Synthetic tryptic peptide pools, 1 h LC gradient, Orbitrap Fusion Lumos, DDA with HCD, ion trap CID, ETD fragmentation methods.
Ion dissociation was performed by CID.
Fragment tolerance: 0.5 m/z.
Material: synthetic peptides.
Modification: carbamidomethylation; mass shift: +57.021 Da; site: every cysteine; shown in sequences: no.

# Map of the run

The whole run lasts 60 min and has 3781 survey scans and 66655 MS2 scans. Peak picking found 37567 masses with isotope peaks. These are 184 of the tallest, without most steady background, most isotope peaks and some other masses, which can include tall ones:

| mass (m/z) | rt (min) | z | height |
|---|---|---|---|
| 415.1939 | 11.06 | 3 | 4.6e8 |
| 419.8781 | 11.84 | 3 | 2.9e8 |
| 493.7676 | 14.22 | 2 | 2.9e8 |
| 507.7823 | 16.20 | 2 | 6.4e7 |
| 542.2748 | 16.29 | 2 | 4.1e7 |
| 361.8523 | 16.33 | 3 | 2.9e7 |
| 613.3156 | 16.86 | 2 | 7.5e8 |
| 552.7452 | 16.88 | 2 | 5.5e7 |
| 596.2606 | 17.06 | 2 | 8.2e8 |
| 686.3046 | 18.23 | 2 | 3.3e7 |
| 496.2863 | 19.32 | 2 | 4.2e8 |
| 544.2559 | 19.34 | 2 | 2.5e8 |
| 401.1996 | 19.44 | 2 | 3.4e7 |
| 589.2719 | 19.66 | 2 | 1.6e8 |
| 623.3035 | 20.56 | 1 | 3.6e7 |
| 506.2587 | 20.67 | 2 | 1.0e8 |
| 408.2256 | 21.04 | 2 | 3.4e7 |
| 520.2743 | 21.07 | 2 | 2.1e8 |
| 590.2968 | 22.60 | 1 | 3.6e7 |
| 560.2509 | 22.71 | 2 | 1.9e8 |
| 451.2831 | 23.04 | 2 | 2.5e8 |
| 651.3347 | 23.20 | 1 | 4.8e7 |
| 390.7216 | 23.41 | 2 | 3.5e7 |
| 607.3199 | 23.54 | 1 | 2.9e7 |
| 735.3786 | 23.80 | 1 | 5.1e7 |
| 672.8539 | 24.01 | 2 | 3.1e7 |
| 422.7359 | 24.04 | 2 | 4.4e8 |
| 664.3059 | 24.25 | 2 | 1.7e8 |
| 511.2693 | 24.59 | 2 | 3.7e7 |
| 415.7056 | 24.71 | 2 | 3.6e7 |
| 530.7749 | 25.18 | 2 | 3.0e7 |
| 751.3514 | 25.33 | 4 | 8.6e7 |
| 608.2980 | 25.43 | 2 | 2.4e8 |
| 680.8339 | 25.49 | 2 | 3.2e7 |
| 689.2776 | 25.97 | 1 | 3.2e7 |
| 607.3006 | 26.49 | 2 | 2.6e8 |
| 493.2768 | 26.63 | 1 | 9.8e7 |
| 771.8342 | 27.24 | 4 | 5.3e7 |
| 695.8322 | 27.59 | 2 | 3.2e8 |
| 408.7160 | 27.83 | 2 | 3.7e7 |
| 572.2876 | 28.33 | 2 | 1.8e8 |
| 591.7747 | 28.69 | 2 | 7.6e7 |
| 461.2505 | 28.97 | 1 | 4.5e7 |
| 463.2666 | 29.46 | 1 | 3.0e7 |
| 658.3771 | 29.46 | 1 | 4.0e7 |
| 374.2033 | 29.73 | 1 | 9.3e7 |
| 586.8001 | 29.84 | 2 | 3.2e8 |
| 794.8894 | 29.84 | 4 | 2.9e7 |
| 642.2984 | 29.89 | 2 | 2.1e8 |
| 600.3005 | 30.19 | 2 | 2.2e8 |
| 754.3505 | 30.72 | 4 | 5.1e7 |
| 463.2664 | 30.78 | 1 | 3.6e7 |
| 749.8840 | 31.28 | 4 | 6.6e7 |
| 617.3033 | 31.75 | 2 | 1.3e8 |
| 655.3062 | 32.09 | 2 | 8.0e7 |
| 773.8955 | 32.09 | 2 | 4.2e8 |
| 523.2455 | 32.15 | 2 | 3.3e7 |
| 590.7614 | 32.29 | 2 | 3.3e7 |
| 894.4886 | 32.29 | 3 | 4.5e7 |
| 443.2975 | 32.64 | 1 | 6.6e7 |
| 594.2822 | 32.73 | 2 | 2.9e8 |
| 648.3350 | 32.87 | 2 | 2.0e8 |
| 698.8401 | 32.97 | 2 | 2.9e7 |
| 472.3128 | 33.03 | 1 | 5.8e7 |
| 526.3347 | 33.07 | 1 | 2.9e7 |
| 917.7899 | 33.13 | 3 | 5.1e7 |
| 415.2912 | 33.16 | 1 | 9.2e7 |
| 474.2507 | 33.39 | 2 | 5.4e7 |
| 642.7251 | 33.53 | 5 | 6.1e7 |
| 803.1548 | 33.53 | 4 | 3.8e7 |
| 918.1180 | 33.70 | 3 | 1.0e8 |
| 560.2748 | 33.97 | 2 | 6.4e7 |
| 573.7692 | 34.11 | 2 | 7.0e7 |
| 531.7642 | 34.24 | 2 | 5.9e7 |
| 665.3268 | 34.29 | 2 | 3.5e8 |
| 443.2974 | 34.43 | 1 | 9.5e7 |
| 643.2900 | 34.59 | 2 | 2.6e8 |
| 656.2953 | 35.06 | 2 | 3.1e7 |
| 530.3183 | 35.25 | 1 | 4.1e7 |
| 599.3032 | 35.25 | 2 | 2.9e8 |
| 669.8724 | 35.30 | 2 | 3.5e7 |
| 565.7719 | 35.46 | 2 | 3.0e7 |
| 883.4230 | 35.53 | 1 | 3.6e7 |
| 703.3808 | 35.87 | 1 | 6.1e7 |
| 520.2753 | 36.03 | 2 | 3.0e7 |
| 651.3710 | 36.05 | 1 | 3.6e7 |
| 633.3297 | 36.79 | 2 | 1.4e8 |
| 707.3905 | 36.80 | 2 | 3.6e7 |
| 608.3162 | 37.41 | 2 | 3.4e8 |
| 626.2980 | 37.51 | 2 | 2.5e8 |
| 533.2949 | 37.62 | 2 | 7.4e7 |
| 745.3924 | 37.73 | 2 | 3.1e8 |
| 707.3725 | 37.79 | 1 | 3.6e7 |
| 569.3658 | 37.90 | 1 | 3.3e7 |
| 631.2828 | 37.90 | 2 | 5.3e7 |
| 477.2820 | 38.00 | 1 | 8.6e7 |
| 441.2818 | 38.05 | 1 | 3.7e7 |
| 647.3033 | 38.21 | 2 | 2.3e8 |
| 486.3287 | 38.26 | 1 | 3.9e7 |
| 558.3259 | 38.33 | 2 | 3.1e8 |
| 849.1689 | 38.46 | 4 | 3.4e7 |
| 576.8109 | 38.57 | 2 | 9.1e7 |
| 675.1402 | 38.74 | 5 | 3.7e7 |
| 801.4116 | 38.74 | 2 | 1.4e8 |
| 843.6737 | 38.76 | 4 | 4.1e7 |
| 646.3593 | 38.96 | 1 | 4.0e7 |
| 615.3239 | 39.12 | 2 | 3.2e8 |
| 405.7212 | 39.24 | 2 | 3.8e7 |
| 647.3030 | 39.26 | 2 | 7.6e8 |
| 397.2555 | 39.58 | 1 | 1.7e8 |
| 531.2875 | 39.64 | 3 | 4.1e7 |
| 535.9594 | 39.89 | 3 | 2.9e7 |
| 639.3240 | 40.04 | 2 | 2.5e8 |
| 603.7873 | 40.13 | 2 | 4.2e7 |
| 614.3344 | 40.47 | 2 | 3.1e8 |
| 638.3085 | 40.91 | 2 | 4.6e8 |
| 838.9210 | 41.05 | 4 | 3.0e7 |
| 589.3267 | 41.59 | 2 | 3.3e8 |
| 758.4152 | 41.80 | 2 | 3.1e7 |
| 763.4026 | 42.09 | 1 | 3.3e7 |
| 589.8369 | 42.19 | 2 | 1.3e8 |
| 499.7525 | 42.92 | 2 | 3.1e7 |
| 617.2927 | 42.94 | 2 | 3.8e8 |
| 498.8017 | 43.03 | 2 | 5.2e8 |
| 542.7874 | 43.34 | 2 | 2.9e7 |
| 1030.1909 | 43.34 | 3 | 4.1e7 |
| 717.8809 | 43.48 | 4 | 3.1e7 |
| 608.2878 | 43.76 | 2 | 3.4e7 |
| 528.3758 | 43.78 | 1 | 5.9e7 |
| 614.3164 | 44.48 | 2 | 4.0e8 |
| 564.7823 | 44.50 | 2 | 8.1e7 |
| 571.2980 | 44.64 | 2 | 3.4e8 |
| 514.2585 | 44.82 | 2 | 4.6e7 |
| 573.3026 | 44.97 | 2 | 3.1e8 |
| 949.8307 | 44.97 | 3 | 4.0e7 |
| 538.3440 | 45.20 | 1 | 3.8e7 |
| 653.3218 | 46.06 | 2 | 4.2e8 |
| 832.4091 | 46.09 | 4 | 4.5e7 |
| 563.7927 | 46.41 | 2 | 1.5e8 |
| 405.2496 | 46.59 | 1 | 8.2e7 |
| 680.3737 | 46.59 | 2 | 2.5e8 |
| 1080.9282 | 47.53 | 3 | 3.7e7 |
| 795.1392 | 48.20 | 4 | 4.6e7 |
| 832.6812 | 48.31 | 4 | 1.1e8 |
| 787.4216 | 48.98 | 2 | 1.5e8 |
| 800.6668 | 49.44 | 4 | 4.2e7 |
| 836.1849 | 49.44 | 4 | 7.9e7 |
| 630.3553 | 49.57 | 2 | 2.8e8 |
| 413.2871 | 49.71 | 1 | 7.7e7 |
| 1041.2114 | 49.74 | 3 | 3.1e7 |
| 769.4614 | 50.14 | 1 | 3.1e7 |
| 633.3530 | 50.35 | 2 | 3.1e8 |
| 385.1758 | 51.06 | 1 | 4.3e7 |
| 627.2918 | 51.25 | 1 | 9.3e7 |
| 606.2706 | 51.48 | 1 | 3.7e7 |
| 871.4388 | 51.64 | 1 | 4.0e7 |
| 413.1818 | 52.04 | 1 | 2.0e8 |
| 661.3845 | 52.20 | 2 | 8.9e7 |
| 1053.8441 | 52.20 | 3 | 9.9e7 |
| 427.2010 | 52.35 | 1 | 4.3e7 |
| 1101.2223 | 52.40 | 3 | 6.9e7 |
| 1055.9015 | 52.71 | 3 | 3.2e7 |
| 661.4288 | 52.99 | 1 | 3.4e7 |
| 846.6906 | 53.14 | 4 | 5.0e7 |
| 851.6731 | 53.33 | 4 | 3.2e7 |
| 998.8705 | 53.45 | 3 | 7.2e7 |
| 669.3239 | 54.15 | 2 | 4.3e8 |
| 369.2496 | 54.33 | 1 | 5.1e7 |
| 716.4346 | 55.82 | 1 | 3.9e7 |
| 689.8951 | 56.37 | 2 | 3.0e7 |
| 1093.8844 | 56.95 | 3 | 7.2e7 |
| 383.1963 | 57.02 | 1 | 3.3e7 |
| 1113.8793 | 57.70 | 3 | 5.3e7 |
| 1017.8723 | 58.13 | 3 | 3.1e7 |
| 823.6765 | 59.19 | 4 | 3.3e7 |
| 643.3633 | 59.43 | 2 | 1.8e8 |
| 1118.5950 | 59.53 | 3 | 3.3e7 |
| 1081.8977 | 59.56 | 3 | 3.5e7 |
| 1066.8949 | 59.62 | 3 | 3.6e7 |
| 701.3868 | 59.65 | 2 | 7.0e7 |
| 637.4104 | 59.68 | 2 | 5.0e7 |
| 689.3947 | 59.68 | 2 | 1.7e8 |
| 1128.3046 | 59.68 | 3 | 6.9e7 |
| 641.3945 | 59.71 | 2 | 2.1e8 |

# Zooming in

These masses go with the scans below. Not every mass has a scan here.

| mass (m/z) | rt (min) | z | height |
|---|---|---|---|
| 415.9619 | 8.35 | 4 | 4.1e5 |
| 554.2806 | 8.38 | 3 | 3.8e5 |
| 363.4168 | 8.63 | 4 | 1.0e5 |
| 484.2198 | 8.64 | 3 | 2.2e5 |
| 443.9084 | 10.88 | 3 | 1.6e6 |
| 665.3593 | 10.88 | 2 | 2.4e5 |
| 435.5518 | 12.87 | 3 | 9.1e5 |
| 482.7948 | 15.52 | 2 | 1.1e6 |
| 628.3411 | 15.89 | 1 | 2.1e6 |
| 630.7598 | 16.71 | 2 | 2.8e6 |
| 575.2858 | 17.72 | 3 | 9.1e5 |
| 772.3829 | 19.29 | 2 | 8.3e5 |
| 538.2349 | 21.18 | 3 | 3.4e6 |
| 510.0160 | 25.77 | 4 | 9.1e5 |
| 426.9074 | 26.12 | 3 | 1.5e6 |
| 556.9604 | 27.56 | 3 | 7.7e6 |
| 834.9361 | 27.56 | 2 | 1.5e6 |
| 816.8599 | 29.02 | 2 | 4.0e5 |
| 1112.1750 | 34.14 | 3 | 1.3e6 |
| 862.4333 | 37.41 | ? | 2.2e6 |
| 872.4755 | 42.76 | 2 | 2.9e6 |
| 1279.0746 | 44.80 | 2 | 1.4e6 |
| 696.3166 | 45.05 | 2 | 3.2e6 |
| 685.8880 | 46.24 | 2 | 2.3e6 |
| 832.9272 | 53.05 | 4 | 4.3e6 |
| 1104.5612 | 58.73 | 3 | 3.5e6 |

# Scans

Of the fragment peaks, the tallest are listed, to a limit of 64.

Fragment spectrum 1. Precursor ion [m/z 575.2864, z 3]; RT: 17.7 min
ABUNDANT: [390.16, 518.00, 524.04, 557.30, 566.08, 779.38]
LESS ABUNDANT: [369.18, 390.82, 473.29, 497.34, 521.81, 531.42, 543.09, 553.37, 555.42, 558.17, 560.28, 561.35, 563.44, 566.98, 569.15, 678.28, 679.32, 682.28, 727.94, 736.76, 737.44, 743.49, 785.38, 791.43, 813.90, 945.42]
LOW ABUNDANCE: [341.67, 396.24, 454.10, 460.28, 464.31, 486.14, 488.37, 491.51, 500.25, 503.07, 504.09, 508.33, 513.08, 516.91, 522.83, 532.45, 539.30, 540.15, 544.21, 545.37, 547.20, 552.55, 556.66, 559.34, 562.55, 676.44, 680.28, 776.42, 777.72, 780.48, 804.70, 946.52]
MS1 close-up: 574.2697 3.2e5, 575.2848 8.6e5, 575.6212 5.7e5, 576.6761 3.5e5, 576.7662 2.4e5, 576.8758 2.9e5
Matched peaks:
  524.04 y15^3
  390.16 y7^2
  779.38 y7
  813.90 y16^2
  945.42 b10
  785.38 y15^2
  473.29 b10^2
  736.76 y14^2
  369.18 y3
  521.81 b11^2
  682.28 y6
  560.28 b7-18
  678.28 b14^2
  780.48 y7 iso1
  776.42 y15-18^2
  341.67 y6^2
  946.52 b10 iso1
Possible peptides: {"PGPPTAGHTEPPSEPPR": "90%"}

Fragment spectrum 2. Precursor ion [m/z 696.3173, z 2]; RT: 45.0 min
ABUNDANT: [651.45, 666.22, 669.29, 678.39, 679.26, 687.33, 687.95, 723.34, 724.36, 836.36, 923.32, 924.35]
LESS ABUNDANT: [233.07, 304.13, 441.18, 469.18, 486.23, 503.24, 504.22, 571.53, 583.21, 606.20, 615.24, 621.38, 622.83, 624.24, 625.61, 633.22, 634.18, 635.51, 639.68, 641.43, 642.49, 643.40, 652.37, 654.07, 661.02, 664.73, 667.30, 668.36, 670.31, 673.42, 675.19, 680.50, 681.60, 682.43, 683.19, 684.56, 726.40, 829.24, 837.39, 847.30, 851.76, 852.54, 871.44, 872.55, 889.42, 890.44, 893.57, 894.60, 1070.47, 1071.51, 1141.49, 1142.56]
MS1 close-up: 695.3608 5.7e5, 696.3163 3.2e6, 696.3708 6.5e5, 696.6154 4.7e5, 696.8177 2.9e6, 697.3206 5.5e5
Matched peaks:
  723.34 y6
  923.32 y8
  687.33 precursor-18^2
  724.36 y6 iso1
  669.29 b6
  836.36 y7
  666.22 y5
  1070.47 y9
  837.39 y7 iso1
  503.24 y4
  1071.51 y9 iso1
  1141.49 y10
  441.18 a4
  670.31 b6 iso1
  667.30 y5 iso1
  304.13 b3-18
  871.44 b8-18
  726.40 b7
  469.18 b4
  889.42 b8
  233.07 b2-18
Possible peptides: {"YSAFSLGYEFHA": "99%"}

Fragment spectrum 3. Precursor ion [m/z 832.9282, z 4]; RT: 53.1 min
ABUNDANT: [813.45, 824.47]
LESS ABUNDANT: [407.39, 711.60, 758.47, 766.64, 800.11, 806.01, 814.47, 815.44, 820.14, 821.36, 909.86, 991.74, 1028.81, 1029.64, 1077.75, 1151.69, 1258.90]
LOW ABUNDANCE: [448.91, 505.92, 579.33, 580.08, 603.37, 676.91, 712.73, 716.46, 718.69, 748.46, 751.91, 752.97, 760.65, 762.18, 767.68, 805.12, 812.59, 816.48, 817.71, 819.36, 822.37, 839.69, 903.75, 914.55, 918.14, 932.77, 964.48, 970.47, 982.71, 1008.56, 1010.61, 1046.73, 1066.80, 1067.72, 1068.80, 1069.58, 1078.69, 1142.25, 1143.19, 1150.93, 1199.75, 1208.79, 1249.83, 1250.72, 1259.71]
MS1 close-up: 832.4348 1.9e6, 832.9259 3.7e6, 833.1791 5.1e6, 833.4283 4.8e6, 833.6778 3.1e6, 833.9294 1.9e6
Matched peaks:
  813.45 y7
  814.47 y7 iso1
  1077.75 b19^2
  991.74 b17^2
  1258.90 b22^2
  1028.81 y9 or y27-18^3
  806.01 b21^3
  407.39 y7^2
  909.86 b24^3 or b16-17^2
  603.37 y5
  1010.61 y9-18
  918.14 b16^2
  914.55 y8
  716.46 y6
Possible peptides: {"QVLSDLQRDLDSHTLIM[Oxidation]GDFNTPLSILDR": "90%"}

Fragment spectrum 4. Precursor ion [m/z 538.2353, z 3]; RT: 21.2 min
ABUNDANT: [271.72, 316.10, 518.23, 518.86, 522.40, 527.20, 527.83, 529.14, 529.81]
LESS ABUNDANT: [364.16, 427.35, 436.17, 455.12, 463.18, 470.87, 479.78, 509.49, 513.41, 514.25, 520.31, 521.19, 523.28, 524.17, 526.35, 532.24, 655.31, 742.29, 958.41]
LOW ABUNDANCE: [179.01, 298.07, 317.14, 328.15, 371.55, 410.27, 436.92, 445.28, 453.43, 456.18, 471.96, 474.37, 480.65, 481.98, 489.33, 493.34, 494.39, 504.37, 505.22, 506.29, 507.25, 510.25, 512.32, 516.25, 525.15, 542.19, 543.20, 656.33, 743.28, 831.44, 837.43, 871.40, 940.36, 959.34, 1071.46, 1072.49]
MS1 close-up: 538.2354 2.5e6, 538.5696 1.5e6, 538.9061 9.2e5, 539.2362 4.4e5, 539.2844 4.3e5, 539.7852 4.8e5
Matched peaks:
  527.20 b10-18^2
  271.72 y4^2
  316.10 y2
  509.49 y13^3
  526.35 b5
  479.78 y8^2 or b9^2
  532.24 precursor-18^3
  427.35 b8-18^2 or y7-18^2
  470.87 b9-18^2 or y8-18^2
  742.29 y6 or b7
  436.17 y7^2 or b8^2
  655.31 y5 or b6
  958.41 y8 or b9
  542.19 y4
  1071.46 b10
  298.07 y2-18 or a3
  445.28 y3
  1072.49 b10 iso1
  179.01 y1
Possible peptides: {"STHLSESESLPEHC": "99%"}

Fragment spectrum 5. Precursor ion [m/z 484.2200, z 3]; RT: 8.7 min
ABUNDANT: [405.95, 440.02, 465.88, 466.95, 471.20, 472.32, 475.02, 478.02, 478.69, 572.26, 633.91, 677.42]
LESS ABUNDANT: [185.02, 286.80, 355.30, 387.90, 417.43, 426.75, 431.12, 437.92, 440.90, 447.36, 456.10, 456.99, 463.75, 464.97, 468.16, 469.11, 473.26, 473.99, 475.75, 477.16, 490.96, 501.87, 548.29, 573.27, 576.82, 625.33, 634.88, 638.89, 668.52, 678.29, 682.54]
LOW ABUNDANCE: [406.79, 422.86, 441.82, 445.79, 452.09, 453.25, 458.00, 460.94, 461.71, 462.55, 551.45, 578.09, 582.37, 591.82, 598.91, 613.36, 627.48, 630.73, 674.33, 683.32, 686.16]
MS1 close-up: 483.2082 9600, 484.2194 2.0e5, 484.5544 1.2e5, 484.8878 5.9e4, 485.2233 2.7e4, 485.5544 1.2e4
Matched peaks:
  633.91 y11^2
  572.26 y4
  677.42 y12^2
  471.20 b5
  475.02 y3
  440.02 b9^2
  573.27 y4 iso1
  576.82 y10^2
  490.96 y8^2
  638.89 b12^2
  185.02 b2
  447.36 y7^2
  548.29 y9^2
  453.25 b5-18
  452.09 y12^3
Possible peptides: {"PSNGDSPSHPYHR": "99%"}

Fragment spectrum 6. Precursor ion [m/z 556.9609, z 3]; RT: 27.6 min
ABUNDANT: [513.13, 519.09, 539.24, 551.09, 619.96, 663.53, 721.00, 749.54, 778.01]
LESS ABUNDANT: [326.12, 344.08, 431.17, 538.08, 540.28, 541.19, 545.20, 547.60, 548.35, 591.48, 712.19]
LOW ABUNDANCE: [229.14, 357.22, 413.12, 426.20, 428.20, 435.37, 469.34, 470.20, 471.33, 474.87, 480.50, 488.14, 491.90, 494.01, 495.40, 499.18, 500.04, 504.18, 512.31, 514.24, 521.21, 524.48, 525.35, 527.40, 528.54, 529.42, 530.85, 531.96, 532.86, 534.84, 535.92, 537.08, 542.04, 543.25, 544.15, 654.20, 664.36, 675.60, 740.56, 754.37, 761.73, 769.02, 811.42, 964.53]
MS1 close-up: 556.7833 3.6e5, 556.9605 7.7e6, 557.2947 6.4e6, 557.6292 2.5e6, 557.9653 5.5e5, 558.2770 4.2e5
Matched peaks:
  619.96 y13^2
  663.53 y14^2
  778.01 y17^2
  519.09 y17^3
  721.00 y15^2
  749.54 y16^2
  551.09 precursor-18^3
  591.48 y12^2
  538.08 y18^3
  326.12 b5-18
  344.08 b5
  541.19 b8-18
  431.17 b6
  769.02 y17-18^2
  491.90 y9^2
  500.04 y16^3
  527.40 y5
  413.12 b6-18
  229.14 b4
  428.20 y4
  488.14 b7
  357.22 y3
  470.20 b7-18
Possible peptides: {"GGGGDSGAGALERGVAPIK": "99%"}

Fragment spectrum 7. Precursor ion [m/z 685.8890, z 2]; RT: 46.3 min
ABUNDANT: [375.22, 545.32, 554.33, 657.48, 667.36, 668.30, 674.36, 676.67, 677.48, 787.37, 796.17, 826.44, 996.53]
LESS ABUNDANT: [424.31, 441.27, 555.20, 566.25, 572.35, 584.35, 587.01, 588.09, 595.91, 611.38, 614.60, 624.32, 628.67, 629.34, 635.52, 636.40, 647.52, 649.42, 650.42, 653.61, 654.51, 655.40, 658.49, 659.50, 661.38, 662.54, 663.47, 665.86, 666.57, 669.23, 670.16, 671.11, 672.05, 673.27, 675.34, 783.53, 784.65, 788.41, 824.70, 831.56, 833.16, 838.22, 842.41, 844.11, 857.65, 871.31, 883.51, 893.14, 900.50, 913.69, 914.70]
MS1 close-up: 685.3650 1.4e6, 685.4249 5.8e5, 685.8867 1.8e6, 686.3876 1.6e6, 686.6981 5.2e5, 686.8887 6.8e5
Matched peaks:
  676.67 precursor-18^2
  545.32 y5
  996.53 b10
  674.36 y6
  787.37 y7
  826.44 b8
  375.22 y3
  584.35 b6
  900.50 y8
  883.51 b9
  788.41 y7 iso1
  675.34 y6 iso1
Possible peptides: {"AALSQLLEGLNNK": "99%"}

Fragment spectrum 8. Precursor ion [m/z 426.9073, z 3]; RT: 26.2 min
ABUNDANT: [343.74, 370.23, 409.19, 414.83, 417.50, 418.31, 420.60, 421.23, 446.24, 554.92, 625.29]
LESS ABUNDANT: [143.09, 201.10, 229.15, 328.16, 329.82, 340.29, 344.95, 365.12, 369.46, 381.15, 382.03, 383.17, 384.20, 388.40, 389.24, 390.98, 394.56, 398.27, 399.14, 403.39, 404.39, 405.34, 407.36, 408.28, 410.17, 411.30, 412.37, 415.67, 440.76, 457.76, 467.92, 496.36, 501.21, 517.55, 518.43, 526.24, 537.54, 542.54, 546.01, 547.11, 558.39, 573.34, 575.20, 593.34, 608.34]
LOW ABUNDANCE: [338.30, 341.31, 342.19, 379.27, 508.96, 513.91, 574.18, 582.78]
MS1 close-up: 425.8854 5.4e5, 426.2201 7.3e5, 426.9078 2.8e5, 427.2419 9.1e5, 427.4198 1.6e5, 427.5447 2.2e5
Matched peaks:
  554.92 y10^2
  417.50 b8^2
  343.74 b7^2
  446.24 y4
  370.23 y10^3
  421.23 precursor-18^3
  593.34 y5
  573.34 b6
  526.24 y9^2
  517.55 b10^2 or y9-18^2
  143.09 a2
  365.12 b4
  457.76 y8^2
  467.92 b9^2
Possible peptides: {"GLGHAHLFTVAR": "99%"}

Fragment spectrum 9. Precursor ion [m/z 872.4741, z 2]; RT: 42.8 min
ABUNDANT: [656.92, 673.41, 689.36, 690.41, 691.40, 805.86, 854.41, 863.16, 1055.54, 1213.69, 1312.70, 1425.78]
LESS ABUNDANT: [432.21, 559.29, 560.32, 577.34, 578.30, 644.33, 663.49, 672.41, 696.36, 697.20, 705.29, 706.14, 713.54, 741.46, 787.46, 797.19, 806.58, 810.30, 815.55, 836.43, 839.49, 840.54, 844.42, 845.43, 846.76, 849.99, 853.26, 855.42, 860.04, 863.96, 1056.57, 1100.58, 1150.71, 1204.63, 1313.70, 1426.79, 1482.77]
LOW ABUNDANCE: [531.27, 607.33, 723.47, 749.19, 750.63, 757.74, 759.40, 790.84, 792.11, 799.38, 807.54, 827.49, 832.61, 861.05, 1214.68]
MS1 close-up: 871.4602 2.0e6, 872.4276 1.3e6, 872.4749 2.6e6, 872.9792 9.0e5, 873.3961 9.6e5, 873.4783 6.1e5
Matched peaks:
  1312.70 b15
  854.41 y9-17
  863.16 precursor-18^2
  805.86 b18^2
  656.92 b15^2
  689.36 b8
  1055.54 y11
  1425.78 b16
  1213.69 b14
  713.54 b16^2
  1313.70 b15 iso1
  1100.58 b13
  432.21 y4
  787.46 y17^2
  1056.57 y11 iso1
  1482.77 b17
  1426.79 b16 iso1
  644.33 y6
  723.47 y15^2
  1214.68 b14 iso1
  531.27 y5
Possible peptides: {"GLGAGHPVPSGGILVLGQD": "99%"}

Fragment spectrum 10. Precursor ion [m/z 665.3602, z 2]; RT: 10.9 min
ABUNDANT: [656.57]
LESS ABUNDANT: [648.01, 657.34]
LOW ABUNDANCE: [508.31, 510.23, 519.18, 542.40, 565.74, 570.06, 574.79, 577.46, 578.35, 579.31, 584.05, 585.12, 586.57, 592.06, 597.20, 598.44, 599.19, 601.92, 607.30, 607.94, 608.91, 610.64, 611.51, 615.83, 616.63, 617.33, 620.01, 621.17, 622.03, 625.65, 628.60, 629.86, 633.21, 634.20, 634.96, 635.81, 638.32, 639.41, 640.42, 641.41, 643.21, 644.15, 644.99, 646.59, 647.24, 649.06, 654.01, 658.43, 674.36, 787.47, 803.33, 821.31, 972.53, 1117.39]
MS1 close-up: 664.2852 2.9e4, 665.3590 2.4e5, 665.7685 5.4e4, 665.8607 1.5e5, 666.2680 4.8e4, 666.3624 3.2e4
Matched peaks:
  656.57 precursor-18^2
  787.47 y7
  639.41 b6-17
  638.32 b6-18
  674.36 y6
  617.33 y5
  640.42 b6-17 iso1
Possible peptides: {"QTQGKIGNQVEK": "90%"}

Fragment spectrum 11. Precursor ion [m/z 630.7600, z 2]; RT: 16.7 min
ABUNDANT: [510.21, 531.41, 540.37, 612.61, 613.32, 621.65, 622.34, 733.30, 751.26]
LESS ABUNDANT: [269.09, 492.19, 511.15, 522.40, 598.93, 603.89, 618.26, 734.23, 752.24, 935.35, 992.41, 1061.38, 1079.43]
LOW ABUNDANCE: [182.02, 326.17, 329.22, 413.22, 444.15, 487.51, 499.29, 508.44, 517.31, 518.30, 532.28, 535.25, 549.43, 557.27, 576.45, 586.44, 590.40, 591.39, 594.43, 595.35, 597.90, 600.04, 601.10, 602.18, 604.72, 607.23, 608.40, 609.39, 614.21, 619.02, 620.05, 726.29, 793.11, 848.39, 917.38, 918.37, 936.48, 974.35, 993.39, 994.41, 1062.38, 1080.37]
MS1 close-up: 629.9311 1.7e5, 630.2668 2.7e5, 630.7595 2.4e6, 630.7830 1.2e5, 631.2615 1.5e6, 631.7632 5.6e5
Matched peaks:
  510.21 y5
  751.26 b7
  540.37 b11^2
  621.65 precursor-18^2
  733.30 b7-18
  992.41 b10
  752.24 b7 iso1
  1079.43 b11
  511.15 y5 iso1
  935.35 b9
  618.26 b6-18
  269.09 y2
  492.19 y5-18
  1061.38 b11-18
  517.31 b5-18
  607.23 y6-18
  974.35 b10-18
  936.48 b9 iso1
  1080.37 b11 iso1
  917.38 b9-18
  726.29 y7
  535.25 b5
  326.17 y3
  848.39 b8
  994.41 y10
  993.39 b10 iso1
  182.02 y1
  413.22 y4
Possible peptides: {"EHGPNTDPSGSY": "99%"}

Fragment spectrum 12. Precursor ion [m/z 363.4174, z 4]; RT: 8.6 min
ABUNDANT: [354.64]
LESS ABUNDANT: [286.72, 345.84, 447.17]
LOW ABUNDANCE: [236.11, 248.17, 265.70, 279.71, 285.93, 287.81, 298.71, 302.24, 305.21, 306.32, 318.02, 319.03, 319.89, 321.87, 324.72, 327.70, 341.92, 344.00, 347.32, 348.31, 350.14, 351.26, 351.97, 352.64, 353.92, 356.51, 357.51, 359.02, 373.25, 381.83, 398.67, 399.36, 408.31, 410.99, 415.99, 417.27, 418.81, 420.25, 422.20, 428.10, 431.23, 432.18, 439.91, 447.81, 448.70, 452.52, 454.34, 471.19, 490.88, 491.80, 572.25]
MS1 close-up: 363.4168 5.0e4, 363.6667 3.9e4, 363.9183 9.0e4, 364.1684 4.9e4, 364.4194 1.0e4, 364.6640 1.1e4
Same neutral mass as scan 5, in a different charge state and at about the same time. Recurring here: scan 5's b5, y7^2 and y8^2.
Matched peaks:
  286.72 y4^2
  447.17 y7^2
  490.88 y8^2
  398.67 y6^2
  471.19 b5
Possible peptides: {"PSNGDSPSHPYHR": "99%"}

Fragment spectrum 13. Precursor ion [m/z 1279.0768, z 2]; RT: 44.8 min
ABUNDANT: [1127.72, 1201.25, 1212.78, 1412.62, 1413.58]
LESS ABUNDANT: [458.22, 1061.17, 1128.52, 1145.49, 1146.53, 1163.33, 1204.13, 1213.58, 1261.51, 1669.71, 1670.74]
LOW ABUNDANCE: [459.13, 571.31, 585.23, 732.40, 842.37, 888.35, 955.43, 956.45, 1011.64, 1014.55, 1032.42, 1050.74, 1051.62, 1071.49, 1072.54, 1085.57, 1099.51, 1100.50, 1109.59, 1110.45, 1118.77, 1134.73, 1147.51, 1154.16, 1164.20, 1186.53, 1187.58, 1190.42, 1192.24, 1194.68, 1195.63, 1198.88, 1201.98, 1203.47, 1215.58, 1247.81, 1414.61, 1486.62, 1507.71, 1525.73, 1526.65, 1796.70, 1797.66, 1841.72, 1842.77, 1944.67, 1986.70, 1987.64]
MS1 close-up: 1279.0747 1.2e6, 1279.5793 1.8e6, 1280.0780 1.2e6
Matched peaks:
  1127.72 y21^2
  1212.78 b23^2
  1412.62 y12
  1413.58 y12 iso1
  1201.25 y22^2
  458.22 y4
  1145.49 b12
  1163.33 b22^2
  1669.71 y15
  1670.74 y15 iso1
  1146.53 b12 iso1
  1525.73 y13
  1987.64 b19 iso1
  1986.70 b19
  1071.49 y9
  1842.77 y17 iso1
  459.13 y4 iso1
  571.31 y5
  1841.72 y17
  888.35 b9
  1526.65 y13 iso1
  1507.71 y13-18
  1186.53 y10
  1486.62 b15
  1072.54 y9 iso1
  1032.42 b11
  1187.58 y10 iso1
Possible peptides: {"GVFPEGEGDGSLPEDHFSELPQVD": "99%"}

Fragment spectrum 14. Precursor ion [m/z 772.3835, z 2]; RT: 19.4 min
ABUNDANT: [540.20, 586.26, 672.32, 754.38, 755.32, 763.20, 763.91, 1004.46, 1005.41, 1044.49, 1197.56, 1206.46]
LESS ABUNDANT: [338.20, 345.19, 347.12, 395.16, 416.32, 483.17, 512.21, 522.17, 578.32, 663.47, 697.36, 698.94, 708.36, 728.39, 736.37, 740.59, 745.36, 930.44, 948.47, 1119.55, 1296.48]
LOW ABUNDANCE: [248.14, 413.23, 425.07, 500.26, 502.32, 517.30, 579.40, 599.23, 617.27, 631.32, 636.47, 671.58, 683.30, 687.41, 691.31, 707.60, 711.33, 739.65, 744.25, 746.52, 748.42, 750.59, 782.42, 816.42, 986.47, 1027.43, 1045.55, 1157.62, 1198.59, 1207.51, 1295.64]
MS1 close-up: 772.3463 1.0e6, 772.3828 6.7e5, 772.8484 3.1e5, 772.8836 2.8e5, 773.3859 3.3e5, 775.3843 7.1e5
Matched peaks:
  763.20 precursor-18^2
  586.26 a6
  1044.49 y10
  672.32 y13^2
  745.36 y7
  728.39 b7
  930.44 y9
  416.32 y4
  345.19 y3
  483.17 b5-17
  1045.55 y10 iso1
  631.32 y6
  500.26 b5
  816.42 y8
  746.52 y7 iso1
  1157.62 y11
  711.33 b7-17
  1295.64 b13-17
  636.47 y12^2
  782.42 b8-17
  517.30 y5
Possible peptides: {"SNANINNANNTALGR": "99%"}

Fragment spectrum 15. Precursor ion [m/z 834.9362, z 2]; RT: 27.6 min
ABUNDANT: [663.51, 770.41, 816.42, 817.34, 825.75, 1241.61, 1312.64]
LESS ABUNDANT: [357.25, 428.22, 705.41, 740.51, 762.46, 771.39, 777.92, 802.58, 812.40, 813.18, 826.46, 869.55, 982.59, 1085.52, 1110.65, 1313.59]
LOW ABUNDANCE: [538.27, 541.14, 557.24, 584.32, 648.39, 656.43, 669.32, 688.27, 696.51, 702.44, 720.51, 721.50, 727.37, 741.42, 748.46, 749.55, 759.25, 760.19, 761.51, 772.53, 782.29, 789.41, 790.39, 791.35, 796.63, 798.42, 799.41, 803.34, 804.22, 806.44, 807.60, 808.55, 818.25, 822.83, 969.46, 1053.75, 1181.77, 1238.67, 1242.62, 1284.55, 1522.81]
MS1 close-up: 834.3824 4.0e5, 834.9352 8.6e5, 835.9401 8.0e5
Same neutral mass as scan 6, in a different charge state and at about the same time. Recurring here: scan 6's y3, y4, y14^2, y16^2 and y17^2.
Matched peaks:
  663.51 y14^2
  1312.64 b16
  825.75 precursor-18^2
  1241.61 b15
  357.25 y3
  1313.59 b16 iso1
  740.51 y7
  1110.65 y11
  777.92 y17^2
  705.41 b17^2
  428.22 y4
  982.59 y9
  1085.52 b13
  869.55 y8
  741.42 y7 iso1
  1522.81 b18
  584.32 y6
  782.29 b11-18
  806.44 y18^2
  669.32 b10-18
  1242.62 b15 iso1
  1238.67 y13
  1053.75 y10
  1284.55 a16
  749.55 y16^2
  1181.77 y12
  541.14 b8-18
Possible peptides: {"GGGGDSGAGALERGVAPIK": "99%"}

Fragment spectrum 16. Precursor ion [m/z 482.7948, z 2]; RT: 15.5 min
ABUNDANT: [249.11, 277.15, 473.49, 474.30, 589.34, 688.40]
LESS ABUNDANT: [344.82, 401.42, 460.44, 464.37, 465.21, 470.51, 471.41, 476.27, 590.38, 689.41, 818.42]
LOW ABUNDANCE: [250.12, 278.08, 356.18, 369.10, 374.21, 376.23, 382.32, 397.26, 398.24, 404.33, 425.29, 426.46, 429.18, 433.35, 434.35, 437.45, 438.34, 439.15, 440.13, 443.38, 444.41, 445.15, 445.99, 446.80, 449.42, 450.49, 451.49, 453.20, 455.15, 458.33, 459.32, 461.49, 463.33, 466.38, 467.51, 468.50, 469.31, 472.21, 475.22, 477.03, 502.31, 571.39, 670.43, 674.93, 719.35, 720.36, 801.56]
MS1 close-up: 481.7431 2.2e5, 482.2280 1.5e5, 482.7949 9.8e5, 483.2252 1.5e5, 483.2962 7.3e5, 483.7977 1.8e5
Matched peaks:
  688.40 y6
  473.49 precursor-18^2
  249.11 a2
  589.34 y5
  277.15 b2
  689.41 y6 iso1
  344.82 y6^2
  401.42 y7^2
  818.42 b7
  590.38 y5 iso1
  463.33 b4
  376.23 b3
  502.31 y4
  374.21 y3
  445.15 b4-18
  670.43 y6-18
  571.39 y5-18
  719.35 b6
  356.18 y3-18
Possible peptides: {"YLVSKQVK": "99%"}

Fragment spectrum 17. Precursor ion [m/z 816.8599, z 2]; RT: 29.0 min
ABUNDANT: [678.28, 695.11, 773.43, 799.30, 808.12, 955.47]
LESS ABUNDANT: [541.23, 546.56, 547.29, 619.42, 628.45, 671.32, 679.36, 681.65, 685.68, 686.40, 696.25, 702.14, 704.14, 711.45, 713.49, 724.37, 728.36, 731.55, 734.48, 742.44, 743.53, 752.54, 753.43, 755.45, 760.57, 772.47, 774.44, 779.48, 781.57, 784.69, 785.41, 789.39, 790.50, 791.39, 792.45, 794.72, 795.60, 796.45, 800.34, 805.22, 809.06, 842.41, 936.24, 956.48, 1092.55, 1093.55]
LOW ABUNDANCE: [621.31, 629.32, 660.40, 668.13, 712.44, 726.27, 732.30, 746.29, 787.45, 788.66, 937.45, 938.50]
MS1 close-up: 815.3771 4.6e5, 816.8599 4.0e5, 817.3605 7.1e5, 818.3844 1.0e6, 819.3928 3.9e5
Matched peaks:
  808.12 precursor-18^2
  695.11 y11^2
  678.28 y5
  955.47 b8
  791.39 y6
  956.48 b8 iso1
  1092.55 b9
  679.36 y5 iso1
  752.54 y12^2
  842.41 b7
  1093.55 b9 iso1
  541.23 y4
  792.45 y6 iso1
  629.32 b5
  938.50 b8-17
Possible peptides: {"EDIRDNVIHYDDE": "99%"}

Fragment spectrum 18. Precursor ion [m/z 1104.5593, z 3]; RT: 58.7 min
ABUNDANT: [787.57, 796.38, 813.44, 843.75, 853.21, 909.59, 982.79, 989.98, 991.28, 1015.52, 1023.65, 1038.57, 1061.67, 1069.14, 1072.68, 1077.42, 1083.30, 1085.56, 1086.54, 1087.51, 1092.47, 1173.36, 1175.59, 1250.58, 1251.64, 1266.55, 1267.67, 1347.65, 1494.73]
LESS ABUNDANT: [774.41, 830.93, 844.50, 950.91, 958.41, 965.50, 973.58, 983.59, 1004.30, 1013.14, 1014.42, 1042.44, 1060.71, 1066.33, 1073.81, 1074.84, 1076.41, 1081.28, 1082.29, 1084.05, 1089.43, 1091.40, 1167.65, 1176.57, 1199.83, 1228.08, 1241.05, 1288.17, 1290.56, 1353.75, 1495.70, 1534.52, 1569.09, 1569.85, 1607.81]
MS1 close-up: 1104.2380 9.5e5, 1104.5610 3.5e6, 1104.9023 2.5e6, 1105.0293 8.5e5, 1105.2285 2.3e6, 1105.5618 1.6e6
Compared with scan 3, this peptide measures about 17.03 Da lighter. Shared peaks include that scan's y7. Shifted by that mass, divided by the ion's charge: that scan's b16^2 to 909.59, b17^2 to 982.79, b19^2 to 1069.14, b22^2 to 1250.58.
Matched peaks:
  1266.55 b11
  1023.65 y18^2
  1069.14 b19^2
  1250.58 b22^2
  1347.65 y12
  1494.73 y13
  813.44 y7
  1175.59 y10
  1267.67 b11 iso1
  909.59 b16^2
  982.79 b17^2
  1038.57 b9
  853.21 b15^2
  796.38 b14^2
  1290.56 y11
  1241.05 b22-18^2
  1081.28 y19^2
  1495.70 y13 iso1
  1199.83 b21^2
  1176.57 y10 iso1
  1353.75 b12
  1607.81 y14
Possible peptides: {"[Gln->pyro-Glu]-QVLSDLQRDLDSHTLIM[Oxidation]GDFNTPLSILDR": "90%"}

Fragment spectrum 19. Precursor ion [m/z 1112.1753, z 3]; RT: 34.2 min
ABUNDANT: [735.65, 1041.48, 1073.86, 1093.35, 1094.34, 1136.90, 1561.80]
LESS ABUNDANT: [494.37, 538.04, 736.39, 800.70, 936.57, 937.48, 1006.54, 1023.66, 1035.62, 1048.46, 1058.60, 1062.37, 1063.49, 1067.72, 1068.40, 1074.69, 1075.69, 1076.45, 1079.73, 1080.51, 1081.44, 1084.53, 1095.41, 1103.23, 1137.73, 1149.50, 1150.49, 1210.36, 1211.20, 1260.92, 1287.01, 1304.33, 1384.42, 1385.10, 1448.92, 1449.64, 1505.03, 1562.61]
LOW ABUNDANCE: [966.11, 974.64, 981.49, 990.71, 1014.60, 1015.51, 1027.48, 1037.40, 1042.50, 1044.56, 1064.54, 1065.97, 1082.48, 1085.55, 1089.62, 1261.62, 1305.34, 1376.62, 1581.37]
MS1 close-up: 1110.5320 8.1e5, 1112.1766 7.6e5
Matched peaks:
  1041.48 y28^3
  1073.86 b20^2 or y29^3
  735.65 y13^2
  1136.90 y21^2
  1093.35 y20^2
  1304.33 y24^2
  1210.36 y22^2
  936.57 y17^2
  1384.42 y25^2
  1260.92 y23^2
  538.04 y9^2
  494.37 y8^2
  1448.92 y26^2
  1149.50 b10
  1062.37 b9
  1044.56 y19^2
  981.49 b18^2
Possible peptides: {"DPPQECSTFSPTDSGEEPGQLSPGVQFQRR at M+1": "80%"}

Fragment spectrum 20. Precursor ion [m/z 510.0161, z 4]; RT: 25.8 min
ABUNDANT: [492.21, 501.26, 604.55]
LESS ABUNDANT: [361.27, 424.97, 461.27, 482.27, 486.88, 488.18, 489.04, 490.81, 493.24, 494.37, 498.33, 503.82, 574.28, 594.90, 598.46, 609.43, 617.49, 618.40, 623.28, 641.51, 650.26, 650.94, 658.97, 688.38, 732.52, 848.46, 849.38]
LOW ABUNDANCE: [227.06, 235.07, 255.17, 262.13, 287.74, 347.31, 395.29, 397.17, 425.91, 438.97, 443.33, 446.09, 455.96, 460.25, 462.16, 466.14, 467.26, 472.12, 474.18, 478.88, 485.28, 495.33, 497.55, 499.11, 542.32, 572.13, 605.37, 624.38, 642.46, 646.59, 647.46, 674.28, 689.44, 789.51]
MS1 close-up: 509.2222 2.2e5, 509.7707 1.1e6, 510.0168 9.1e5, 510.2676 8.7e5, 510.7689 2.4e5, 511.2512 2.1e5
Matched peaks:
  604.55 y16^3
  594.90 y11^2
  658.97 y12^2
  732.52 y13^2
  461.27 b4
  486.88 y9^2
  574.28 b5
  361.27 b6^2
  674.28 y6
  485.28 y4-18
  227.06 b2
  397.17 y11^3
  287.74 b5^2
  462.16 b4 iso1
  443.33 b4-18
Possible peptides: {"PEPHIFQSEGKIGNQVEK": "99%"}

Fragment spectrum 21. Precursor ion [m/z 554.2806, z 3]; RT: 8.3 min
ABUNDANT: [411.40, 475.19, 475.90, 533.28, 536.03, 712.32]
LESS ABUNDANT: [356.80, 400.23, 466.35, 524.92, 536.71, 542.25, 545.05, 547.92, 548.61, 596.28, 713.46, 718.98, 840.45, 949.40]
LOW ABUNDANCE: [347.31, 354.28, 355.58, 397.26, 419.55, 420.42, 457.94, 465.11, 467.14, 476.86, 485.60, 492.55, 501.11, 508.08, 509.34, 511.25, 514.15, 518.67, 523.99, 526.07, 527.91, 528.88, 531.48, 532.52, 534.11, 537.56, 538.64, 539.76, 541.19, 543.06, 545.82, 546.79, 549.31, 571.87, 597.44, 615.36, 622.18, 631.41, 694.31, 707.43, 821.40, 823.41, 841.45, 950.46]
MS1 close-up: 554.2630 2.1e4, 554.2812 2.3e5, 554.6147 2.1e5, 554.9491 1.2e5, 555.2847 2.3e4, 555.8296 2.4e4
Matched peaks:
  475.19 b8^2
  712.32 y6
  411.40 b7^2
  533.28 y9^2
  596.28 b5
  356.80 y6^2
  713.46 y6 iso1
  548.61 precursor-18^3
  718.98 y12^2
  400.23 y3
  466.35 b8-18^2
  840.45 y7
  949.40 b8
  631.41 b11^2
  615.36 y5
  511.25 y4-17
  821.40 b7
  841.45 y7 iso1
  694.31 y6-18
Possible peptides: {"SHRSQPQQPSQPQR": "99%"}

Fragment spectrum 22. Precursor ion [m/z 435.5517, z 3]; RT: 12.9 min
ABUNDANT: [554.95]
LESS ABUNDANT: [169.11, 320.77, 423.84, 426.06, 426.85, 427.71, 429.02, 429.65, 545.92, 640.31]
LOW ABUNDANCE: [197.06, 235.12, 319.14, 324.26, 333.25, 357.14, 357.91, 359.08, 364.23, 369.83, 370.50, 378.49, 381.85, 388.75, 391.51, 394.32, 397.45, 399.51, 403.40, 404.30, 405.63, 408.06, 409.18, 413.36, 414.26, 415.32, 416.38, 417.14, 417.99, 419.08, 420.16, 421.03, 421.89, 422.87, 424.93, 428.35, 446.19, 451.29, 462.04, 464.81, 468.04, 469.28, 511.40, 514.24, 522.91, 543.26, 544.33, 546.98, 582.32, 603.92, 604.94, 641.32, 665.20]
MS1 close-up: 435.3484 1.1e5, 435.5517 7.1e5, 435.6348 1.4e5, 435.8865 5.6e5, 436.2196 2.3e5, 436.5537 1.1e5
Matched peaks:
  554.95 y10^2
  320.77 y6^2
  429.65 precursor-18^3
  545.92 y10-18^2
  169.11 a2
  640.31 y6
  197.06 b2
  333.25 b6^2
  665.20 b6
  543.26 y5
  641.32 y6 iso1
  446.19 y4
Possible peptides: {"PVPHSM[Oxidation]PPSPSR": "99%"}

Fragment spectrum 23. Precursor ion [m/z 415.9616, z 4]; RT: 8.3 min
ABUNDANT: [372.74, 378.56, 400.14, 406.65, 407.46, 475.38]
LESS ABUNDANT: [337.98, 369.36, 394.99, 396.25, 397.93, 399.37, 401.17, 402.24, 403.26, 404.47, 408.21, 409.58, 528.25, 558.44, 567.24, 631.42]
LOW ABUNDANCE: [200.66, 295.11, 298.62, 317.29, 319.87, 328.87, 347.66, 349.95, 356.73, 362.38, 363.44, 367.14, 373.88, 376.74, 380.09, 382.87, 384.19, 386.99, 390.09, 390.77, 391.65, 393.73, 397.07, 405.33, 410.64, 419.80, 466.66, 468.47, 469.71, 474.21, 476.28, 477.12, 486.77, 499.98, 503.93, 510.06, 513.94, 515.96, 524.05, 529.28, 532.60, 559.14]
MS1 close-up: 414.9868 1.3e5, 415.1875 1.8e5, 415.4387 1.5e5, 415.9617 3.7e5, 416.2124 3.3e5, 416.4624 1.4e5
The same neutral mass as scan 21, in a different charge state and at about the same time. Recurring here: scan 21's b8^2, b11^2 and y3.
Matched peaks:
  400.14 y3
  378.56 b10^3
  475.38 b8^2
  528.25 y4
  402.24 b7-18^2
  558.44 b10-18^2
  401.17 y3 iso1
  631.42 b11^2
  567.24 b10^2
  200.66 y3^2
  529.28 y4 iso1
Possible peptides: {"SHRSQPQQPSQPQR": "99%"}

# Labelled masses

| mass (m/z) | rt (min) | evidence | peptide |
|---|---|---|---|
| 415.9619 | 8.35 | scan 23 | SHRSQPQQPSQPQR |
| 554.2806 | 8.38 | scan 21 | SHRSQPQQPSQPQR |
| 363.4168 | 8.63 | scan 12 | PSNGDSPSHPYHR |
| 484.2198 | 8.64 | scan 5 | PSNGDSPSHPYHR |
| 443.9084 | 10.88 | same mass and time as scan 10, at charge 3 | QTQGKIGNQVEK |
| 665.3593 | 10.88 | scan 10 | QTQGKIGNQVEK |
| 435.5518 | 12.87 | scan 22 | PVPHSM[Oxidation]PPSPSR |
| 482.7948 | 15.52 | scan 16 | YLVSKQVK |
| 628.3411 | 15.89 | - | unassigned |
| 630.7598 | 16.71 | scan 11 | EHGPNTDPSGSY |
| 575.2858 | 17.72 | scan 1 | PGPPTAGHTEPPSEPPR |
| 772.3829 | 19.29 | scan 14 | SNANINNANNTALGR |
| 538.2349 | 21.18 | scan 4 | STHLSESESLPEHC |
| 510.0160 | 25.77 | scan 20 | PEPHIFQSEGKIGNQVEK |
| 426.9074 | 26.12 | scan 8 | GLGHAHLFTVAR |
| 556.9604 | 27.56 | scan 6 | GGGGDSGAGALERGVAPIK |
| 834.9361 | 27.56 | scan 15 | GGGGDSGAGALERGVAPIK |
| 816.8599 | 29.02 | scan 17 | EDIRDNVIHYDDE |
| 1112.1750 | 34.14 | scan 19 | DPPQECSTFSPTDSGEEPGQLSPGVQFQRR at M+1 (uncertain) |
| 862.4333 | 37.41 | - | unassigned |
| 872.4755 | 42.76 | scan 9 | GLGAGHPVPSGGILVLGQD |
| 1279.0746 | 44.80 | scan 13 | GVFPEGEGDGSLPEDHFSELPQVD |
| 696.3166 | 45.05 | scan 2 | YSAFSLGYEFHA |
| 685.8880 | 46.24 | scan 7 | AALSQLLEGLNNK |
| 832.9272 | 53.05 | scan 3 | QVLSDLQRDLDSHTLIM[Oxidation]GDFNTPLSILDR |
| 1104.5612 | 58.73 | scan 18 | [Gln->pyro-Glu]-QVLSDLQRDLDSHTLIM[Oxidation]GDFNTPLSILDR |